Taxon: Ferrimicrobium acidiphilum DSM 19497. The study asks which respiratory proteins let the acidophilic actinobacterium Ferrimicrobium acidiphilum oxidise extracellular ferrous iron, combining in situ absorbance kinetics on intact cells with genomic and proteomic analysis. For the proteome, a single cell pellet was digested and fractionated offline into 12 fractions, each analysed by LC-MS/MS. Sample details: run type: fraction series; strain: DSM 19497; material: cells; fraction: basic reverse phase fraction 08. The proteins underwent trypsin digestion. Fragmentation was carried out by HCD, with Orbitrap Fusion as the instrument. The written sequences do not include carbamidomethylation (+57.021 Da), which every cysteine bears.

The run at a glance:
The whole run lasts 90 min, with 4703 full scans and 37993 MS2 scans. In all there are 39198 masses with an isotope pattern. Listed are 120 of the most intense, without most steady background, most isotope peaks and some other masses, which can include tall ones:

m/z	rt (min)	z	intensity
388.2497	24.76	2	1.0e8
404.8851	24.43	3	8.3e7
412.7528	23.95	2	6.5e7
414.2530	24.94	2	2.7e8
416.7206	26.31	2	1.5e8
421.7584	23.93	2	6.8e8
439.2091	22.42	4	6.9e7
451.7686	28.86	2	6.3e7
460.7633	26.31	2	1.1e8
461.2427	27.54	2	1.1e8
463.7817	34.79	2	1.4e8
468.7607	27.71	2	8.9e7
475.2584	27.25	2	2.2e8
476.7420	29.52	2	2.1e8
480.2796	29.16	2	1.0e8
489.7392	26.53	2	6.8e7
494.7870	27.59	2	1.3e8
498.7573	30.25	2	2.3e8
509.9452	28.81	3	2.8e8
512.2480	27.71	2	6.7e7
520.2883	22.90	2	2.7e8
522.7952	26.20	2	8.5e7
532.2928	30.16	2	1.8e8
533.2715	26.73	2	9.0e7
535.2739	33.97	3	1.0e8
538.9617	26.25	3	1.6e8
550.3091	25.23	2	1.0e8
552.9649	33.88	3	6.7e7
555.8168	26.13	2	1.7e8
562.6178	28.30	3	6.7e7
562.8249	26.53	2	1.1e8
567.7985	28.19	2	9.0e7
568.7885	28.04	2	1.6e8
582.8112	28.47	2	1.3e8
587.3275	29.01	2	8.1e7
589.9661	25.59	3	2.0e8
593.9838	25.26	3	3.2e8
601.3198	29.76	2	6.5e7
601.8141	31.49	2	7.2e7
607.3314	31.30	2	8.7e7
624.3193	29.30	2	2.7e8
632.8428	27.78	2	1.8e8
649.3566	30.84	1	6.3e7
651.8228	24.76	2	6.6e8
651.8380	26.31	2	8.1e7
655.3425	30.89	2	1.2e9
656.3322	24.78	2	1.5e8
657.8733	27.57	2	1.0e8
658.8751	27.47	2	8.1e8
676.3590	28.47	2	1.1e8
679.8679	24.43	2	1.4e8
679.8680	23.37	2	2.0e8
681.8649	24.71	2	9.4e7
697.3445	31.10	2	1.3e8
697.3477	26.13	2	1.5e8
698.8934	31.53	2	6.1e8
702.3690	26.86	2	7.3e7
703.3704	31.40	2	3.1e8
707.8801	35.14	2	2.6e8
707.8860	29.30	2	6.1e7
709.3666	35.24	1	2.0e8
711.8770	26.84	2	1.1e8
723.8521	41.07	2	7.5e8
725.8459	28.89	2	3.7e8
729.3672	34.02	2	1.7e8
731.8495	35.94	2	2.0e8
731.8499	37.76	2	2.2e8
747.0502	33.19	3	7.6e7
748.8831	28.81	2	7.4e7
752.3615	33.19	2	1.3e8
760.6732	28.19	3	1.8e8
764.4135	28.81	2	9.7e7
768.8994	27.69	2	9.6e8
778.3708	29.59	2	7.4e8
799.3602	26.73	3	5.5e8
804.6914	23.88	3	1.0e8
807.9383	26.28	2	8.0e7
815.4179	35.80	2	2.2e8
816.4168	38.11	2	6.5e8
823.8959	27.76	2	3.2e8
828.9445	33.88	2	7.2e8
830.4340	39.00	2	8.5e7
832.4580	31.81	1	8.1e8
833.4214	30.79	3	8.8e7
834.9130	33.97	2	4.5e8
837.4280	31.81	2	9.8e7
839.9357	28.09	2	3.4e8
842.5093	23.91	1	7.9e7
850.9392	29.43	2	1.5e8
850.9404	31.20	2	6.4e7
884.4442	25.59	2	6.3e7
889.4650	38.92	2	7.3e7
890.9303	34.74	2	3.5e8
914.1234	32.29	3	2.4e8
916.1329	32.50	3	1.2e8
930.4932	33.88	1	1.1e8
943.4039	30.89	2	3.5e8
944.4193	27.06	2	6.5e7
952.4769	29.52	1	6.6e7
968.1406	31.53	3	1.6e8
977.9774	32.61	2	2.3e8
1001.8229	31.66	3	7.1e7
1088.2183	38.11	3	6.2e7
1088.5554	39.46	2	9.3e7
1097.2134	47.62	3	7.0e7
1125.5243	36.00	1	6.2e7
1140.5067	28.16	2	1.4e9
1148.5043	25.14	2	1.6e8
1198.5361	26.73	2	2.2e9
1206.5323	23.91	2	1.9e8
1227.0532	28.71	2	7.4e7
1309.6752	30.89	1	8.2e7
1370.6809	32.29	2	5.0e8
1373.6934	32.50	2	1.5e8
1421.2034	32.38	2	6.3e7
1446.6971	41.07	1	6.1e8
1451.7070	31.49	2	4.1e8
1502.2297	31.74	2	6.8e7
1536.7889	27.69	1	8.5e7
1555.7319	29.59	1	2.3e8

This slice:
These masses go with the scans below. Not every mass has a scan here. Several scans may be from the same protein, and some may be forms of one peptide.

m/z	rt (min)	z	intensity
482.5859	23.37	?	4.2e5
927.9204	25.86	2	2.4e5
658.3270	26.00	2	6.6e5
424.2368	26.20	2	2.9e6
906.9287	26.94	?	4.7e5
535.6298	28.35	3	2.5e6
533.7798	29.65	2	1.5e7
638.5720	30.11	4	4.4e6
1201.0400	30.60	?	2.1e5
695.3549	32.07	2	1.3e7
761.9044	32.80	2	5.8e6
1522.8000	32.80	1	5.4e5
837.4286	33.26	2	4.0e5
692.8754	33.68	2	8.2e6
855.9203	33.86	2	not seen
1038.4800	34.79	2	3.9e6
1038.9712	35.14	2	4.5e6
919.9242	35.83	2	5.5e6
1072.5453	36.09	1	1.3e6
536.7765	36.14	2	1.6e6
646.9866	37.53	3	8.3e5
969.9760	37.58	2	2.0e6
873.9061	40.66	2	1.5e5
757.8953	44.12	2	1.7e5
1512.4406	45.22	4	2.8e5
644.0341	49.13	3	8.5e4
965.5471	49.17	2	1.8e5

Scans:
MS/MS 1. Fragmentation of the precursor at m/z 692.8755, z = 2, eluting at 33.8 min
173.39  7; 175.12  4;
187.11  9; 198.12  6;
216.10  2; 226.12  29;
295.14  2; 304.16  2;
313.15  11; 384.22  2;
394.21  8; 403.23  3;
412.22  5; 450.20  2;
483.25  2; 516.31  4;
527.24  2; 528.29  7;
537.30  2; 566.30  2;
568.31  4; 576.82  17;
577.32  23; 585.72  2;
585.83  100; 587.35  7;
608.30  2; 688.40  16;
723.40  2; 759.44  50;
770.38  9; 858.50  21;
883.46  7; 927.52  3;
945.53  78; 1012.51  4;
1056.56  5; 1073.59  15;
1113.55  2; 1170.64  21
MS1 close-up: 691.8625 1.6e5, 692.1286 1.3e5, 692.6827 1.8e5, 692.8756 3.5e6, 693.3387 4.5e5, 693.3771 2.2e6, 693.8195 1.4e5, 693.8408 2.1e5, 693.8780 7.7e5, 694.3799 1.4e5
Candidate: EASPAKEVIVEGR
How sure: 60%
Protein: Uncharacterized protein (FEAC_02160, A0A0D8FY12), if the peptide is right
Interpreted peaks:
175.12 y1
577.32 b11²⁺
566.30 b6-H2O
568.31 b11-H2O²⁺

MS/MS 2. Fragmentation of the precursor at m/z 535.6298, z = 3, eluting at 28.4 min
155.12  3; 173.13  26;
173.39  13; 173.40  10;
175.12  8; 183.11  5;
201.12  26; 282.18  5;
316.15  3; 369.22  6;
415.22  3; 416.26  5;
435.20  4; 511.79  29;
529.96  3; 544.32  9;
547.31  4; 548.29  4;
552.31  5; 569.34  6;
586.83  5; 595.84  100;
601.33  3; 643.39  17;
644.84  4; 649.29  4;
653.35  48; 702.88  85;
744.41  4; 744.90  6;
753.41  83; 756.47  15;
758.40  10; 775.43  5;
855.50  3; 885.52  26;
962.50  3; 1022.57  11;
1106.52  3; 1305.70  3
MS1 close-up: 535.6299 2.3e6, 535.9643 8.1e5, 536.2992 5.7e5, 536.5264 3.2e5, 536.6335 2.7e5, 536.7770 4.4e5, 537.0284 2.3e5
Candidate: VTVDPAHEIVQIQR
How sure: 99%
Protein: Aminopeptidase (pepN, A0A0D8FXE1)
Interpreted peaks:
175.12 y1
416.26 y3
544.32 y4
643.39 y5
756.47 y6
885.52 y7
1022.57 y8
511.79 y8²⁺
547.31 y9²⁺
595.84 y10²⁺
653.35 y11²⁺
702.88 y12²⁺
753.41 y13²⁺
201.12 b2
415.22 b4
962.50 b9
586.83 y10-H2O²⁺
644.84 y11-NH3²⁺
744.41 y13-H2O²⁺
183.11 b2-H2O
282.18 b3-H2O
173.13 a2
529.96 prec-NH3³⁺
316.15 int. TVD
435.20 int. PAHE
548.29 int. PAHEI
744.90 y13-H2O²⁺ 13C

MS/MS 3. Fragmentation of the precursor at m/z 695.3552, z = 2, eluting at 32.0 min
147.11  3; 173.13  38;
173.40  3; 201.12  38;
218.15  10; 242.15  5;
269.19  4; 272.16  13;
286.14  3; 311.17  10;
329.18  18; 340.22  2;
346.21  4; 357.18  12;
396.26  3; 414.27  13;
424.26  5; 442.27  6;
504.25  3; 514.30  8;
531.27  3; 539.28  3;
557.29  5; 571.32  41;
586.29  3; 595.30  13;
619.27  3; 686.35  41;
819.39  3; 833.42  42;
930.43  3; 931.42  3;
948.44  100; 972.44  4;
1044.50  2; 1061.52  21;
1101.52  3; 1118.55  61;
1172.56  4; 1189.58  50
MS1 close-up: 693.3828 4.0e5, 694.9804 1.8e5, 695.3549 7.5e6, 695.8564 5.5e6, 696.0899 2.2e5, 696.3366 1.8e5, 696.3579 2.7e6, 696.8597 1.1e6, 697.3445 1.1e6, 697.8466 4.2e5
Candidate: SLAGLN(deam)FDGPAQAK
How sure: 99%
Protein: Lipoprotein LprG (FEAC_11590, A0A0D8FUR9)
Interpreted peaks:
147.11 y1
218.15 y2
346.21 y3
514.30 y5
571.32 y6
686.35 y7
833.42 y8
948.44 y9
1061.52 y10
531.27 y10²⁺
1118.55 y11
1189.58 y12
595.30 y12²⁺
201.12 b2
272.16 b3
329.18 b4
442.27 b5
557.29 b6
819.39 b8
1044.50 b11
1172.56 b12
930.43 y9-H2O
931.42 y9-NH3
1101.52 y11-NH3
586.29 y12-H2O²⁺
311.17 b4-H2O
424.26 b5-H2O
539.28 b6-H2O
173.13 a2
414.27 a5
242.15 int. LAG
286.14 int. GLN(deam)
357.18 int. AGLN(deam)

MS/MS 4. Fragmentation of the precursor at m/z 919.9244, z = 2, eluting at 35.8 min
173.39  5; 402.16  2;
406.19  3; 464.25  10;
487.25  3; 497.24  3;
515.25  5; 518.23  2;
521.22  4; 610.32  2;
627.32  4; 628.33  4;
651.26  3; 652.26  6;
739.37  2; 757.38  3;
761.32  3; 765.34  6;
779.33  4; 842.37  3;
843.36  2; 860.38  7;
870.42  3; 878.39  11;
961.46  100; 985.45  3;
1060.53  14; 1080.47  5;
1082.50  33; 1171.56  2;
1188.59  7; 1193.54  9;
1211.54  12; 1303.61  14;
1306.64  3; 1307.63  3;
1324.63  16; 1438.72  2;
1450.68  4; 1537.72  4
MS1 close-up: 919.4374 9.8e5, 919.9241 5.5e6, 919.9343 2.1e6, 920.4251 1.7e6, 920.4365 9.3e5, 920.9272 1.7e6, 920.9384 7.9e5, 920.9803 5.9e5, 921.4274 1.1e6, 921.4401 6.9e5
Candidate: ATESFDQVPVLMDCAR
How sure: 99%
Protein: Uncharacterized protein (FEAC_02160, A0A0D8FY12)
Interpreted peaks:
406.19 y3
521.22 y4
652.26 y5
765.34 y6
961.46 y8
1060.53 y9
1188.59 y10
1303.61 y11
1450.68 y12
1537.72 y13
651.26 b6
779.33 b7
878.39 b8
1171.56 y10-NH3
518.23 b5-H2O
761.32 b7-H2O
860.38 b8-H2O

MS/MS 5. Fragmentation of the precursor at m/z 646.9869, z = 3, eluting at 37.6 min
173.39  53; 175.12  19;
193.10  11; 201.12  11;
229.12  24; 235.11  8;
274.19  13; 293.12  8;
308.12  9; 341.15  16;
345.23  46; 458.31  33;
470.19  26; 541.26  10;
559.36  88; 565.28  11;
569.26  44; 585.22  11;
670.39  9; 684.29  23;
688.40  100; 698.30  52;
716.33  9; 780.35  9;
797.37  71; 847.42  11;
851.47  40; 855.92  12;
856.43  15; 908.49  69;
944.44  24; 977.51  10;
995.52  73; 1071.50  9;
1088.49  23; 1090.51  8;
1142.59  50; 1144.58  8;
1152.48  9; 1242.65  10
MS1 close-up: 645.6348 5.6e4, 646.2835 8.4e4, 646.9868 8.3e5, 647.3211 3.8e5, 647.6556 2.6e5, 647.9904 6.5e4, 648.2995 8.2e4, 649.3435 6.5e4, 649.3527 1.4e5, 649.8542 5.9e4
Candidate: IDPDQEVFSGYETIAVR
How sure: 99%
Protein: Aminopeptidase (pepN, A0A0D8FXE1)
Interpreted peaks:
175.12 y1
274.19 y2
345.23 y3
458.31 y4
559.36 y5
688.40 y6
851.47 y7
908.49 y8
995.52 y9
1142.59 y10
855.92 y15²⁺
229.12 b2
569.26 b5
698.30 b6
797.37 b7
944.44 b8
1088.49 b10
670.39 y6-H2O
977.51 y9-H2O
780.35 b7-NH3
201.12 a2
541.26 a5
235.11 int. FS
293.12 int. YE
308.12 int. SGY
341.15 int. PDQ
470.19 int. PDQE
716.33 int. PDQEVF
856.43 y15²⁺ 13C

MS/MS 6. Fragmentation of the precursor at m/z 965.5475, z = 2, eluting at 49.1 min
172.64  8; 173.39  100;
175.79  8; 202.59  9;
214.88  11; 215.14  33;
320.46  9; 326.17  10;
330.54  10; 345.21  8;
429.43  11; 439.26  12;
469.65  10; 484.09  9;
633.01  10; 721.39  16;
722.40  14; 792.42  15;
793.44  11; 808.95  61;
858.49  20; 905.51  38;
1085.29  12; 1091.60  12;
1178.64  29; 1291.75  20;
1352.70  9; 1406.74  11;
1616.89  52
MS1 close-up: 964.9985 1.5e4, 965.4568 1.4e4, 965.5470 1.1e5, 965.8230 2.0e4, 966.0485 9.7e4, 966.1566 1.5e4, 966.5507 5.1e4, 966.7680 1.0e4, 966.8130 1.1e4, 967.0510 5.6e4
Candidate: TLVPLDISSVLASVTATSR
How sure: 90%
Protein: 2-oxoisovalerate dehydrogenase subunit beta (bfmBAB, A0A0D8FVH4)
Interpreted peaks:
721.39 y7
792.42 y8
905.51 y9
1091.60 y11
1178.64 y12
1406.74 y14
1616.89 y16
808.95 y16²⁺
858.49 y17²⁺
215.14 b2
326.17 int. PLD

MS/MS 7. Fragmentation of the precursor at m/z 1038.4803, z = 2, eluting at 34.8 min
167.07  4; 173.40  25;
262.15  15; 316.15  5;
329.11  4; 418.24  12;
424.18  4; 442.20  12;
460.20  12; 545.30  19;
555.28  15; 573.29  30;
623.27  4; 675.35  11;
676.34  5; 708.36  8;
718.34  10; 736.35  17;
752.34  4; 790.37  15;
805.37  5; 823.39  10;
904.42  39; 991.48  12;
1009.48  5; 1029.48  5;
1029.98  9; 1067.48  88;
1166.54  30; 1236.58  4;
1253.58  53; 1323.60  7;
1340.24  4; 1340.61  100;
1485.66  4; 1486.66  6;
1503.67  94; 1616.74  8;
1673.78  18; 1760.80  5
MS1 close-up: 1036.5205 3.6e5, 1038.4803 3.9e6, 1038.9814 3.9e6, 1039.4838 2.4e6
Candidate: SDLSGLYSSVYNDEQGVSR
How sure: 99%
Protein: Aminopeptidase (pepN, A0A0D8FXE1)
Interpreted peaks:
262.15 y2
418.24 y4
675.35 y6
790.37 y7
904.42 y8
1067.48 y9
1166.54 y10
1253.58 y11
1340.61 y12
1503.67 y13
752.34 y13²⁺
1616.74 y14
1673.78 y15
1760.80 y16
316.15 b3
460.20 b5
573.29 b6
736.35 b7
823.39 b8
1009.48 b10
1323.60 y12-NH3
1485.66 y13-H2O
1486.66 y13-NH3
442.20 b5-H2O
555.28 b6-H2O
718.34 b7-H2O
805.37 b8-H2O
991.48 b10-H2O
545.30 a6
708.36 a7
1029.48 prec-H2O²⁺
1029.98 prec-NH3²⁺

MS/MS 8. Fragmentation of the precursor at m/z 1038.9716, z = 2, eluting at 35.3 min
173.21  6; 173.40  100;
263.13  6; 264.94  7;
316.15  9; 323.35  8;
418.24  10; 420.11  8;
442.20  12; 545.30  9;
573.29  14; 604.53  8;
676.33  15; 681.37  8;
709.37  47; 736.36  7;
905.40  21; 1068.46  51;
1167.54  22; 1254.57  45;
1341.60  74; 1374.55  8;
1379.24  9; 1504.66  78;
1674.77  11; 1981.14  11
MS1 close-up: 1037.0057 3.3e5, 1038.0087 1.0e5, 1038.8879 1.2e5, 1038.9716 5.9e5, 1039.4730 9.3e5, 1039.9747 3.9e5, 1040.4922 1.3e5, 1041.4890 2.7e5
Against scan 7, this peptide measures about 0.98 Da heavier. Shared peaks include scan 7's b3, b6, b7 and y4. Shifted by that mass: scan 7's y6 to 676.33, y8 to 905.40, y9 to 1068.46, y10 to 1167.54, y11 to 1254.57.
Candidate: SDLSGLYSSVYNDEQ(deam)GVSR
How sure: 95%
Protein: Aminopeptidase (pepN, A0A0D8FXE1)
Interpreted peaks:
418.24 y4
676.33 y6
905.40 y8
1068.46 y9
1167.54 y10
1254.57 y11
1341.60 y12
1504.66 y13
1674.77 y15
316.15 b3
573.29 b6
736.36 b7
442.20 b5-H2O
545.30 a6

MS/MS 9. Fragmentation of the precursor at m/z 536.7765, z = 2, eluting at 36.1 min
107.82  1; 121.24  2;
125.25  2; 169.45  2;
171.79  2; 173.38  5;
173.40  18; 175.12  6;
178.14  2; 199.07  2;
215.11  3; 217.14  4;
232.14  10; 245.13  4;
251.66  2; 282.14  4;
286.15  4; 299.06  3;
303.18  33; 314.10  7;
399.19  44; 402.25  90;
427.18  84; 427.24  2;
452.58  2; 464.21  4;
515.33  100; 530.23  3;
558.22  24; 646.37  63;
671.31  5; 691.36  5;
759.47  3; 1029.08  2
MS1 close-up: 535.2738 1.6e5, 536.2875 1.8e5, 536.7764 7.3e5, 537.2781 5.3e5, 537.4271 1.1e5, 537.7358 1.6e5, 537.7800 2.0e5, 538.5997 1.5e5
Candidate: (pyro)-QSDLMIVAGR
How sure: 99%
Protein: NADH-quinone oxidoreductase subunit B (nqo6, A0A0D8FYQ3)
Interpreted peaks:
175.12 y1
232.14 y2
303.18 y3
402.25 y4
515.33 y5
646.37 y6
199.07 b2
314.10 b3
427.18 b4
558.22 b5
671.31 b6
215.11 y2-NH3
286.15 y3-NH3
399.19 a4
530.23 a5
217.14 int. LM-CO
245.13 int. LM

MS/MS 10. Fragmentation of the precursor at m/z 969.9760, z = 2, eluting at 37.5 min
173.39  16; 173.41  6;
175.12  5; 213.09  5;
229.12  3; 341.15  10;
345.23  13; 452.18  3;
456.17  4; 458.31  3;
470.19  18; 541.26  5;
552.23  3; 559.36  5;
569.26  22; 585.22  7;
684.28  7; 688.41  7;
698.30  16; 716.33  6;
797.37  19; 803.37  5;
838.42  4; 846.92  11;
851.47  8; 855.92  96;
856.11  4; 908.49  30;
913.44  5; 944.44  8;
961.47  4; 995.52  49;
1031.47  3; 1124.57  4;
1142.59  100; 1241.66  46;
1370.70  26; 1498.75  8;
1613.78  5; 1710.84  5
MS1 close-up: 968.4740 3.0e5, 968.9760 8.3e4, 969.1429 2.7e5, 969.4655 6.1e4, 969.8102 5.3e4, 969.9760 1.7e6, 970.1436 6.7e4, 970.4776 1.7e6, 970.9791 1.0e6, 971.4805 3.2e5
Same neutral mass as scan 5, in a different charge state and at about the same time. Recurring here: that scan's y4, y5, y6, y7, y8, y9, y10 and y15²⁺.
Candidate: IDPDQEVFSGYETIAVR
How sure: 99%
Protein: Aminopeptidase (pepN, A0A0D8FXE1)
Interpreted peaks:
175.12 y1
345.23 y3
458.31 y4
559.36 y5
688.41 y6
851.47 y7
908.49 y8
995.52 y9
1142.59 y10
1241.66 y11
1370.70 y12
1498.75 y13
1613.78 y14
1710.84 y15
855.92 y15²⁺
913.44 y16²⁺
229.12 b2
569.26 b5
698.30 b6
797.37 b7
944.44 b8
1031.47 b9
1124.57 y10-H2O
846.92 y15-H2O²⁺
552.23 b5-NH3
541.26 a5
961.47 prec-NH3²⁺
213.09 int. DP
341.15 int. PDQ
456.17 int. DPDQ
470.19 int. PDQE
716.33 int. PDQEVF

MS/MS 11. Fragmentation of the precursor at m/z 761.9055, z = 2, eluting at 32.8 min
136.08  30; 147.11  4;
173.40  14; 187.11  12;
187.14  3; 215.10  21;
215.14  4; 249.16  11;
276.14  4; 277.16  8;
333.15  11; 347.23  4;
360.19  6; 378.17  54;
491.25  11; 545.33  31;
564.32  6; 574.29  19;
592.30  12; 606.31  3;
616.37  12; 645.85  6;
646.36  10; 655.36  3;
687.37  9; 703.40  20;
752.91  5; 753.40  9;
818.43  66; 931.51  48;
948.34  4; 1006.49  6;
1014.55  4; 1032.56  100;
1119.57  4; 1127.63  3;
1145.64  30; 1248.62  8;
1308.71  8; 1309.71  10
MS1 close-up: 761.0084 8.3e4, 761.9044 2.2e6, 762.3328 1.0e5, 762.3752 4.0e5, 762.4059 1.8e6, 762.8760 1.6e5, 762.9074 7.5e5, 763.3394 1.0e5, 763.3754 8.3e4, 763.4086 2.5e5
Candidate: DVYLTIDSAPTTVK
How sure: 99%
Protein: Cytochrome c-type biogenesis protein CcmF (ccmF, A0A0D8FSX0)
Interpreted peaks:
147.11 y1
347.23 y3
545.33 y5
616.37 y6
703.40 y7
818.43 y8
931.51 y9
1032.56 y10
1145.64 y11
1308.71 y12
215.10 b2
378.17 b3
491.25 b4
592.30 b5
1014.55 y10-H2O
1127.63 y11-H2O
564.32 y11-H2O²⁺
645.85 y12-H2O²⁺
574.29 b5-H2O
687.37 b6-H2O
187.11 a2
752.91 prec-H2O²⁺
753.40 prec-NH3²⁺
187.14 int. LT-CO
215.14 int. LT
249.16 int. YL-CO
277.16 int. YL
136.08 immonium Y
1309.71 y12 13C

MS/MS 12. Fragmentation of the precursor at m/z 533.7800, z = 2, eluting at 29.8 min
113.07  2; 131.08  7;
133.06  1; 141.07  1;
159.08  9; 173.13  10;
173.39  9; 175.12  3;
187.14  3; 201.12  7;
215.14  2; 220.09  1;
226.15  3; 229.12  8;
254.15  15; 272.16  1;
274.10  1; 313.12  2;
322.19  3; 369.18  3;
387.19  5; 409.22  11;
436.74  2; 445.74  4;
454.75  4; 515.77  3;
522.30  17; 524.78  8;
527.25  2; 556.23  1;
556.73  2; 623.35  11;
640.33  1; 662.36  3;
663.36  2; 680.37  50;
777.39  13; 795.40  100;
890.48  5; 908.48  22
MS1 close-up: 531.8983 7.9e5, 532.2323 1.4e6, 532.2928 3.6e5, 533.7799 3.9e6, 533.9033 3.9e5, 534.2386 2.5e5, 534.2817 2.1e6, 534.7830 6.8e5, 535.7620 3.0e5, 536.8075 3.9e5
Candidate: GTIDGTLSFR
How sure: 99%
Protein: Fumarate reductase iron-sulfur subunit (sdhB, A0A0D8FTF3)
Interpreted peaks:
175.12 y1
322.19 y2
409.22 y3
522.30 y4
623.35 y5
680.37 y6
795.40 y7
908.48 y8
454.75 y8²⁺
159.08 b2
272.16 b3
387.19 b4
662.36 y6-H2O
777.39 y7-H2O
890.48 y8-H2O
445.74 y8-H2O²⁺
141.07 b2-H2O
254.15 b3-H2O
369.18 b4-H2O
527.25 b6-H2O
640.33 b7-H2O
131.08 a2
524.78 prec-H2O²⁺
173.13 int. LS-CO
187.14 int. TI-CO
201.12 int. LS
215.14 int. TI
229.12 int. ID
274.10 int. DGT

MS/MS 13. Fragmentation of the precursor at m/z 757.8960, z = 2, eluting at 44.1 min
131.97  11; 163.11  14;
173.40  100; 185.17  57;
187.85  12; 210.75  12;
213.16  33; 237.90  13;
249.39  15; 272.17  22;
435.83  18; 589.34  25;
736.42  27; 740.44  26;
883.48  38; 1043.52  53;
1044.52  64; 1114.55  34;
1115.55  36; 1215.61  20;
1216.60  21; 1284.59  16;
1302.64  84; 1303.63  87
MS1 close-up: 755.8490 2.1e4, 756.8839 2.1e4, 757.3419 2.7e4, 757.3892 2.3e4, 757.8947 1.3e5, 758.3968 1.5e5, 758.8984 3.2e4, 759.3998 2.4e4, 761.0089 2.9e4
Candidate: VISTACFFGFLPR
How sure: 99%
Protein: Ribosomal RNA small subunit methyltransferase I (rsmI, A0A0D8FXF7)
Interpreted peaks:
272.17 y2
589.34 y5
736.42 y6
883.48 y7
1043.52 y8
1114.55 y9
1215.61 y10
1302.64 y11
213.16 b2
185.17 a2
1044.52 y8 13C
1115.55 y9 13C
1303.63 y11 13C

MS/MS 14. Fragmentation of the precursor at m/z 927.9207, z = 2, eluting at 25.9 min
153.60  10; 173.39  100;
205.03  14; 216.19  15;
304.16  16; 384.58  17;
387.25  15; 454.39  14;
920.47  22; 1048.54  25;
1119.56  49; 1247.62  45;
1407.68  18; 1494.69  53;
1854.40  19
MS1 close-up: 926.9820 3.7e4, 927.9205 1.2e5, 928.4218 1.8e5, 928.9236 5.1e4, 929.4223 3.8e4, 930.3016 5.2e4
Candidate: CTVSCGAAQSSITLDER
How sure: 90%
Protein: Uncharacterized protein (FEAC_14830, A0A0D8FU88)
Interpreted peaks:
304.16 y2
920.47 y8
1048.54 y9
1119.56 y10
1247.62 y12
1407.68 y13
1494.69 y14

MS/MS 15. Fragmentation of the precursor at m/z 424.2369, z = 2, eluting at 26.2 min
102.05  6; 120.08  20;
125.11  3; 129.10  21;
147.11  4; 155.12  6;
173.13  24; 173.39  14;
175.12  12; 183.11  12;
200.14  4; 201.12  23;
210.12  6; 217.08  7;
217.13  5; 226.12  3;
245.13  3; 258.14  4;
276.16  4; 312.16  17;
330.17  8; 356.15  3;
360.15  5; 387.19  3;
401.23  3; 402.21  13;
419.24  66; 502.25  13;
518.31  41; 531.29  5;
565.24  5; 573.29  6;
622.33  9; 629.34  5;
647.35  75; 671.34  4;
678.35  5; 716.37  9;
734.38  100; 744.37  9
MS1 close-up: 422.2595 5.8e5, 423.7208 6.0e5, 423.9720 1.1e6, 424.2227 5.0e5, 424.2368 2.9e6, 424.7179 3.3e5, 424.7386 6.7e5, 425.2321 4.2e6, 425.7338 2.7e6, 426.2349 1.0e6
Candidate: LSQ(deam)VPFR
How sure: 99%
Protein: Aminopeptidase (pepN, A0A0D8FXE1)
Interpreted peaks:
175.12 y1
419.24 y3
518.31 y4
647.35 y5
734.38 y6
201.12 b2
330.17 b3
401.23 y3-H2O
402.21 y3-NH3
716.37 y6-H2O
183.11 b2-H2O
312.16 b3-H2O
173.13 a2
217.08 int. SQ(deam)
217.13 int. PF-CO
245.13 int. PF
120.08 immonium F

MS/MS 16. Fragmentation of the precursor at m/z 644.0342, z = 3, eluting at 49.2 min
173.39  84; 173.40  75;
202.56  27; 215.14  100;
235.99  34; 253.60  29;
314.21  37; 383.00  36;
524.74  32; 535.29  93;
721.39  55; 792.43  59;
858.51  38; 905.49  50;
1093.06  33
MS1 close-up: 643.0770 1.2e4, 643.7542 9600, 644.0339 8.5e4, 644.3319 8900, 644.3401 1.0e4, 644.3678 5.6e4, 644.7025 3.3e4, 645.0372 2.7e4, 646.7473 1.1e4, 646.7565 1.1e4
The same neutral mass as scan 6, in a different charge state and at about the same time. Recurring here: that scan's b2, y7, y8 and y9.
Candidate: TLVPLDISSVLASVTATSR
How sure: 90%
Protein: 2-oxoisovalerate dehydrogenase subunit beta (bfmBAB, A0A0D8FVH4)
Interpreted peaks:
535.29 y5
721.39 y7
792.43 y8
905.49 y9
215.14 b2
314.21 b3

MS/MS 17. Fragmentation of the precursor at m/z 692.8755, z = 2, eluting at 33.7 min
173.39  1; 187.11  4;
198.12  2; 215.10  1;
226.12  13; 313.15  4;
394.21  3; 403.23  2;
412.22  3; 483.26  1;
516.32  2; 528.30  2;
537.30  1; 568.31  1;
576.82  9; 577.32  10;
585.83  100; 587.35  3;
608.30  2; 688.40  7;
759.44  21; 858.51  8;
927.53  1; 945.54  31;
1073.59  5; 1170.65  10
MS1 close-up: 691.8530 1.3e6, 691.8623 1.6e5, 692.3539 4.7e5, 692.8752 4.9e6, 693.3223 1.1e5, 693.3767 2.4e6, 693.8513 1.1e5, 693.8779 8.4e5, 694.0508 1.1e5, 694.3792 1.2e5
Candidate: EASPAKEVIVEGR
How sure: 60%
Protein: Uncharacterized protein (FEAC_02160, A0A0D8FY12), if the peptide is right
Interpreted peaks:
577.32 b11²⁺
568.31 b11-H2O²⁺

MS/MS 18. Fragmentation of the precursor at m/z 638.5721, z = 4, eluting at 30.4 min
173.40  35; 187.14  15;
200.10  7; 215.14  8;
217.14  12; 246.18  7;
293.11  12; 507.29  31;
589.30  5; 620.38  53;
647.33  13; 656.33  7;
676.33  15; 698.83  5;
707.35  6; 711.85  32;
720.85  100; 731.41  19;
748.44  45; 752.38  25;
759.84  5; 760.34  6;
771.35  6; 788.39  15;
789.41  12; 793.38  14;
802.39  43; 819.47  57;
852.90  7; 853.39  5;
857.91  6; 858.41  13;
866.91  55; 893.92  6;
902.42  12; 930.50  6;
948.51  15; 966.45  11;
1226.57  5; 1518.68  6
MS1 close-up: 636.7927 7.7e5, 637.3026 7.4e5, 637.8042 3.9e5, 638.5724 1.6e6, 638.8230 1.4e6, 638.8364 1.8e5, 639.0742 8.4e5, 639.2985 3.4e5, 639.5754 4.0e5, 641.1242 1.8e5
Candidate: TLGKDAIDGHTTTEYEAQINFVK
How sure: 90%
Protein: Lipoprotein LprG (FEAC_11590, A0A0D8FUR9)
Interpreted peaks:
246.18 y2
507.29 y4
620.38 y5
748.44 y6
819.47 y7
948.51 y8
215.14 b2
656.33 b13²⁺
720.85 b14²⁺
802.39 b15²⁺
866.91 b16²⁺
902.42 b17²⁺
966.45 b18²⁺
731.41 y6-NH3
647.33 b13-H2O²⁺
711.85 b14-H2O²⁺
793.38 b15-H2O²⁺
857.91 b16-H2O²⁺
893.92 b17-NH3²⁺
187.14 a2
200.10 int. AQ
293.11 int. EY
858.41 b16-H2O²⁺ 13C

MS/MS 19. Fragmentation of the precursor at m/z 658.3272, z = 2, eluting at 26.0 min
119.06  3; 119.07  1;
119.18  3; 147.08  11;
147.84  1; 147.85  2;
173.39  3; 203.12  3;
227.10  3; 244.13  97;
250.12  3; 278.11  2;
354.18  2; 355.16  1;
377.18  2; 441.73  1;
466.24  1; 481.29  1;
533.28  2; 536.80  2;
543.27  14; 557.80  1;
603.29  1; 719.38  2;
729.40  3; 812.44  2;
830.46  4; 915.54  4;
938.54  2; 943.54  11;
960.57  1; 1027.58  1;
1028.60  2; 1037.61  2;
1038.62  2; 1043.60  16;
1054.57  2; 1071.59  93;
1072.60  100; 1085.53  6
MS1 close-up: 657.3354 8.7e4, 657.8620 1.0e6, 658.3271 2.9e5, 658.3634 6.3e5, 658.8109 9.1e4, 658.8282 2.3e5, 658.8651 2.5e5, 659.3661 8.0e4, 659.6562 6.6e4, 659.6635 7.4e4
Candidate: MVPGQTVHVYGQ
How sure: 65%
Protein: Cytochrome c-type biogenesis protein CcmF (ccmF, A0A0D8FSX0), if the peptide is right
Interpreted peaks:
147.08 y1
603.29 y5
1085.53 y10
543.27 y10²⁺
203.12 a2

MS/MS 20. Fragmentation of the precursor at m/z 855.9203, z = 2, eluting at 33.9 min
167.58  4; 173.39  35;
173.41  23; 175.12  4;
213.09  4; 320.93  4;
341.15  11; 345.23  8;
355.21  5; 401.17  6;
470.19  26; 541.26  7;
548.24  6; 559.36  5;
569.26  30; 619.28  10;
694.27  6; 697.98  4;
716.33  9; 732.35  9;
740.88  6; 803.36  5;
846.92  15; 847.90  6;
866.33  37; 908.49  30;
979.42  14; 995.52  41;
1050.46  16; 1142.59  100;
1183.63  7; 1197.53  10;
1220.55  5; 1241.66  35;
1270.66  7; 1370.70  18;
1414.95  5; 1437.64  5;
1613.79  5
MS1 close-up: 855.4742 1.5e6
Against scan 10, the neutral mass is about 228.11 Da lighter. Shared peaks include scan 10's y3, y5, y8, y9, y10, y11, y12 and y14. Shifted by that mass: scan 10's b5 to 341.15 (b3 here), b6 to 470.19 (b4 here), b7 to 569.26 (b5 here), b8 to 716.33 (b6 here), b9 to 803.36 (b7 here).
Candidate: PDQEVFSGYETIAVR
How sure: 99%
Protein: Aminopeptidase (pepN, A0A0D8FXE1)
Interpreted peaks:
175.12 y1
345.23 y3
559.36 y5
908.49 y8
995.52 y9
1142.59 y10
1241.66 y11
1370.70 y12
1613.79 y14
213.09 b2
341.15 b3
470.19 b4
569.26 b5
716.33 b6
803.36 b7
1437.64 b13
740.88 y13-H2O²⁺
541.26 a5
846.92 prec-H2O²⁺

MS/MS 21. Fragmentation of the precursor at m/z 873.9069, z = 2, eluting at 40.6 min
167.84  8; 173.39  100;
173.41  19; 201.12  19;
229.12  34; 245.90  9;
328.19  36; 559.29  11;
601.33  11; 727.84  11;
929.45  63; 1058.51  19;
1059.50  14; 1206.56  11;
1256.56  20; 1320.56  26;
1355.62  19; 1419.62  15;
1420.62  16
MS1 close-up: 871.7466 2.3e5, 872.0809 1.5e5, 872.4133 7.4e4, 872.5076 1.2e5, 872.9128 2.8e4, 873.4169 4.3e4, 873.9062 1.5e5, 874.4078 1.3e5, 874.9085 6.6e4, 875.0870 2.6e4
Candidate: DLVVDM(ox)EPFFAQ(deam)YR
How sure: 80%
Protein: Fumarate reductase iron-sulfur subunit (sdhB, A0A0D8FTF3), if the peptide is right
Interpreted peaks:
929.45 y7
1058.51 y8
1320.56 y10
1419.62 y11
229.12 b2
328.19 b3
1256.56 y10-CH4SO
1355.62 y11-CH4SO
201.12 a2
1420.62 y11 13C

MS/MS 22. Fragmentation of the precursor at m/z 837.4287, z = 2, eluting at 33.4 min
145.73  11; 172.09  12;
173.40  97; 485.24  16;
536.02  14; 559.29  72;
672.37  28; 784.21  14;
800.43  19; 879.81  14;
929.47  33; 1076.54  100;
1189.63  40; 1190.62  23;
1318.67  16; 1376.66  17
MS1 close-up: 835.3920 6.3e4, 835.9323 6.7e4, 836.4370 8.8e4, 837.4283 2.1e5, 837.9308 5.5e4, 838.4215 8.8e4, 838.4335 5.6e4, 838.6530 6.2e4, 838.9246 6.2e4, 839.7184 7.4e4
Candidate: IANGEIFEQIPASER
How sure: 99%
Protein: Lipoprotein LprG (FEAC_11590, A0A0D8FUR9)
Interpreted peaks:
559.29 y5
672.37 y6
800.43 y7
929.47 y8
1076.54 y9
1189.63 y10
1318.67 y11
485.24 b5

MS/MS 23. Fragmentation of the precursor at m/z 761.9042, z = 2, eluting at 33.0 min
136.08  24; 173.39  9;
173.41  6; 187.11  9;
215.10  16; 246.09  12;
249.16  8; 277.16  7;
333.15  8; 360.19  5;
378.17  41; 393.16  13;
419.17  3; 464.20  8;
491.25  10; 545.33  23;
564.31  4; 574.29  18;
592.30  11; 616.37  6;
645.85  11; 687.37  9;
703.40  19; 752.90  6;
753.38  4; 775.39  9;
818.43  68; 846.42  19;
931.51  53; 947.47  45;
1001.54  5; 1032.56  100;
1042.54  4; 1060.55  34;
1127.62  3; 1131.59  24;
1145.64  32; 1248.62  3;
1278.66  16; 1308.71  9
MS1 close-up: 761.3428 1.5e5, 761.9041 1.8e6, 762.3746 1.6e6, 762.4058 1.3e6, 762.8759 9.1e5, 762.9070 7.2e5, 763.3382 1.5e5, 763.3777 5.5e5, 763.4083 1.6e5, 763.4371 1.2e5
Same precursor as scan 11 and at about the same time. The peaks in common include that scan's y5, y6, y7, y8, y9, y10, y11 and y12.
Candidate: DVYLTIDSAPTTVK
How sure: 99%
Protein: Cytochrome c-type biogenesis protein CcmF (ccmF, A0A0D8FSX0)
Interpreted peaks:
545.33 y5
616.37 y6
703.40 y7
818.43 y8
931.51 y9
1032.56 y10
1145.64 y11
1308.71 y12
215.10 b2
378.17 b3
491.25 b4
592.30 b5
645.85 y12-H2O²⁺
574.29 b5-H2O
687.37 b6-H2O
187.11 a2
752.90 prec-H2O²⁺
249.16 int. YL-CO
277.16 int. YL
136.08 immonium Y

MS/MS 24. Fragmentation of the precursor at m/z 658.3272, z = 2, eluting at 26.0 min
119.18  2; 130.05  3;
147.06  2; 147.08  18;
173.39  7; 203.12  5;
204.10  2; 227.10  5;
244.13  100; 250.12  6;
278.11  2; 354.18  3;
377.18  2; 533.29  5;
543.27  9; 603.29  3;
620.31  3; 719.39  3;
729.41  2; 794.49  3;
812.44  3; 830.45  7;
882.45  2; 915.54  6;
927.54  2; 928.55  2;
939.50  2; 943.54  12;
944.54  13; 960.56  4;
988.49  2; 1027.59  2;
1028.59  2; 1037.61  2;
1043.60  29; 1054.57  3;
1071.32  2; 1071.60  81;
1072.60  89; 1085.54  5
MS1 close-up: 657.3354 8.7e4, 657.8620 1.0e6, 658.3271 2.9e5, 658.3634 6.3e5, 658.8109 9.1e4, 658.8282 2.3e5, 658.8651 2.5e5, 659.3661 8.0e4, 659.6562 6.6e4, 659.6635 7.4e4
Candidate: MVPGQTVHVYGQ
How sure: 80%
Protein: Cytochrome c-type biogenesis protein CcmF (ccmF, A0A0D8FSX0), if the peptide is right
Interpreted peaks:
147.08 y1
204.10 y2
603.29 y5
988.49 y9
1085.54 y10
543.27 y10²⁺
130.05 y1-NH3
203.12 a2

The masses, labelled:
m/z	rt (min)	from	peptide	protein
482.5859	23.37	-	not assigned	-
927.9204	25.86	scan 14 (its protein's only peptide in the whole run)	CTVSCGAAQSSITLDER	Uncharacterized protein (A0A0D8FU88) (rests on one peptide)
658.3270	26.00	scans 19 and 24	MVPGQTVHVYGQ (uncertain)	ccmF, if the peptide is right
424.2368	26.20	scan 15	LSQ(deam)VPFR	pepN
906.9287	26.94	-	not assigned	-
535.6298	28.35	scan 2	VTVDPAHEIVQIQR	pepN
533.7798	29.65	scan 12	GTIDGTLSFR	sdhB
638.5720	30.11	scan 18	TLGKDAIDGHTTTEYEAQINFVK	Lipoprotein LprG (A0A0D8FUR9)
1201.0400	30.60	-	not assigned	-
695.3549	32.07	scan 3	SLAGLN(deam)FDGPAQAK	Lipoprotein LprG (A0A0D8FUR9)
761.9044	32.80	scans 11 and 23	DVYLTIDSAPTTVK	ccmF
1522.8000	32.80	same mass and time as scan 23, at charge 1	DVYLTIDSAPTTVK	ccmF
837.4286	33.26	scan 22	IANGEIFEQIPASER	Lipoprotein LprG (A0A0D8FUR9)
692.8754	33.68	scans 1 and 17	EASPAKEVIVEGR (uncertain)	Uncharacterized protein (A0A0D8FY12), if the peptide is right
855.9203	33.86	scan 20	PDQEVFSGYETIAVR	pepN
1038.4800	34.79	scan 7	SDLSGLYSSVYNDEQGVSR	pepN
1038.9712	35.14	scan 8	SDLSGLYSSVYNDEQ(deam)GVSR	pepN
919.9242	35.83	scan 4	ATESFDQVPVLMDCAR	Uncharacterized protein (A0A0D8FY12)
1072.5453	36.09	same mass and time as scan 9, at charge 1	(pyro)-QSDLMIVAGR	nqo6
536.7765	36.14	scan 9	(pyro)-QSDLMIVAGR	nqo6
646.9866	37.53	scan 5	IDPDQEVFSGYETIAVR	pepN
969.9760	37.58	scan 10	IDPDQEVFSGYETIAVR	pepN
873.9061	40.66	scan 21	DLVVDM(ox)EPFFAQ(deam)YR (uncertain)	sdhB, if the peptide is right
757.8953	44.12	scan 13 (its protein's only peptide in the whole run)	VISTACFFGFLPR	rsmI (rests on one peptide)
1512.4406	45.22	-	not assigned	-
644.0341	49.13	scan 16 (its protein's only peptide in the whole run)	TLVPLDISSVLASVTATSR	bfmBAB (rests on one peptide)
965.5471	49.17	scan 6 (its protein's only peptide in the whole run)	TLVPLDISSVLASVTATSR	bfmBAB (rests on one peptide)

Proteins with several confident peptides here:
- Scans 2, 5, 7, 8, 10, 15 and 20: 5 peptides of Aminopeptidase (pepN, A0A0D8FXE1). These scans cover residues 24-40, 69-82, 104-122 and 465-471 of its 847 residues.
- Scans 3, 18 and 22: 3 peptides of Lipoprotein LprG (FEAC_11590, A0A0D8FUR9). These scans cover residues 113-127, 178-200 and 217-230 of its 305 residues.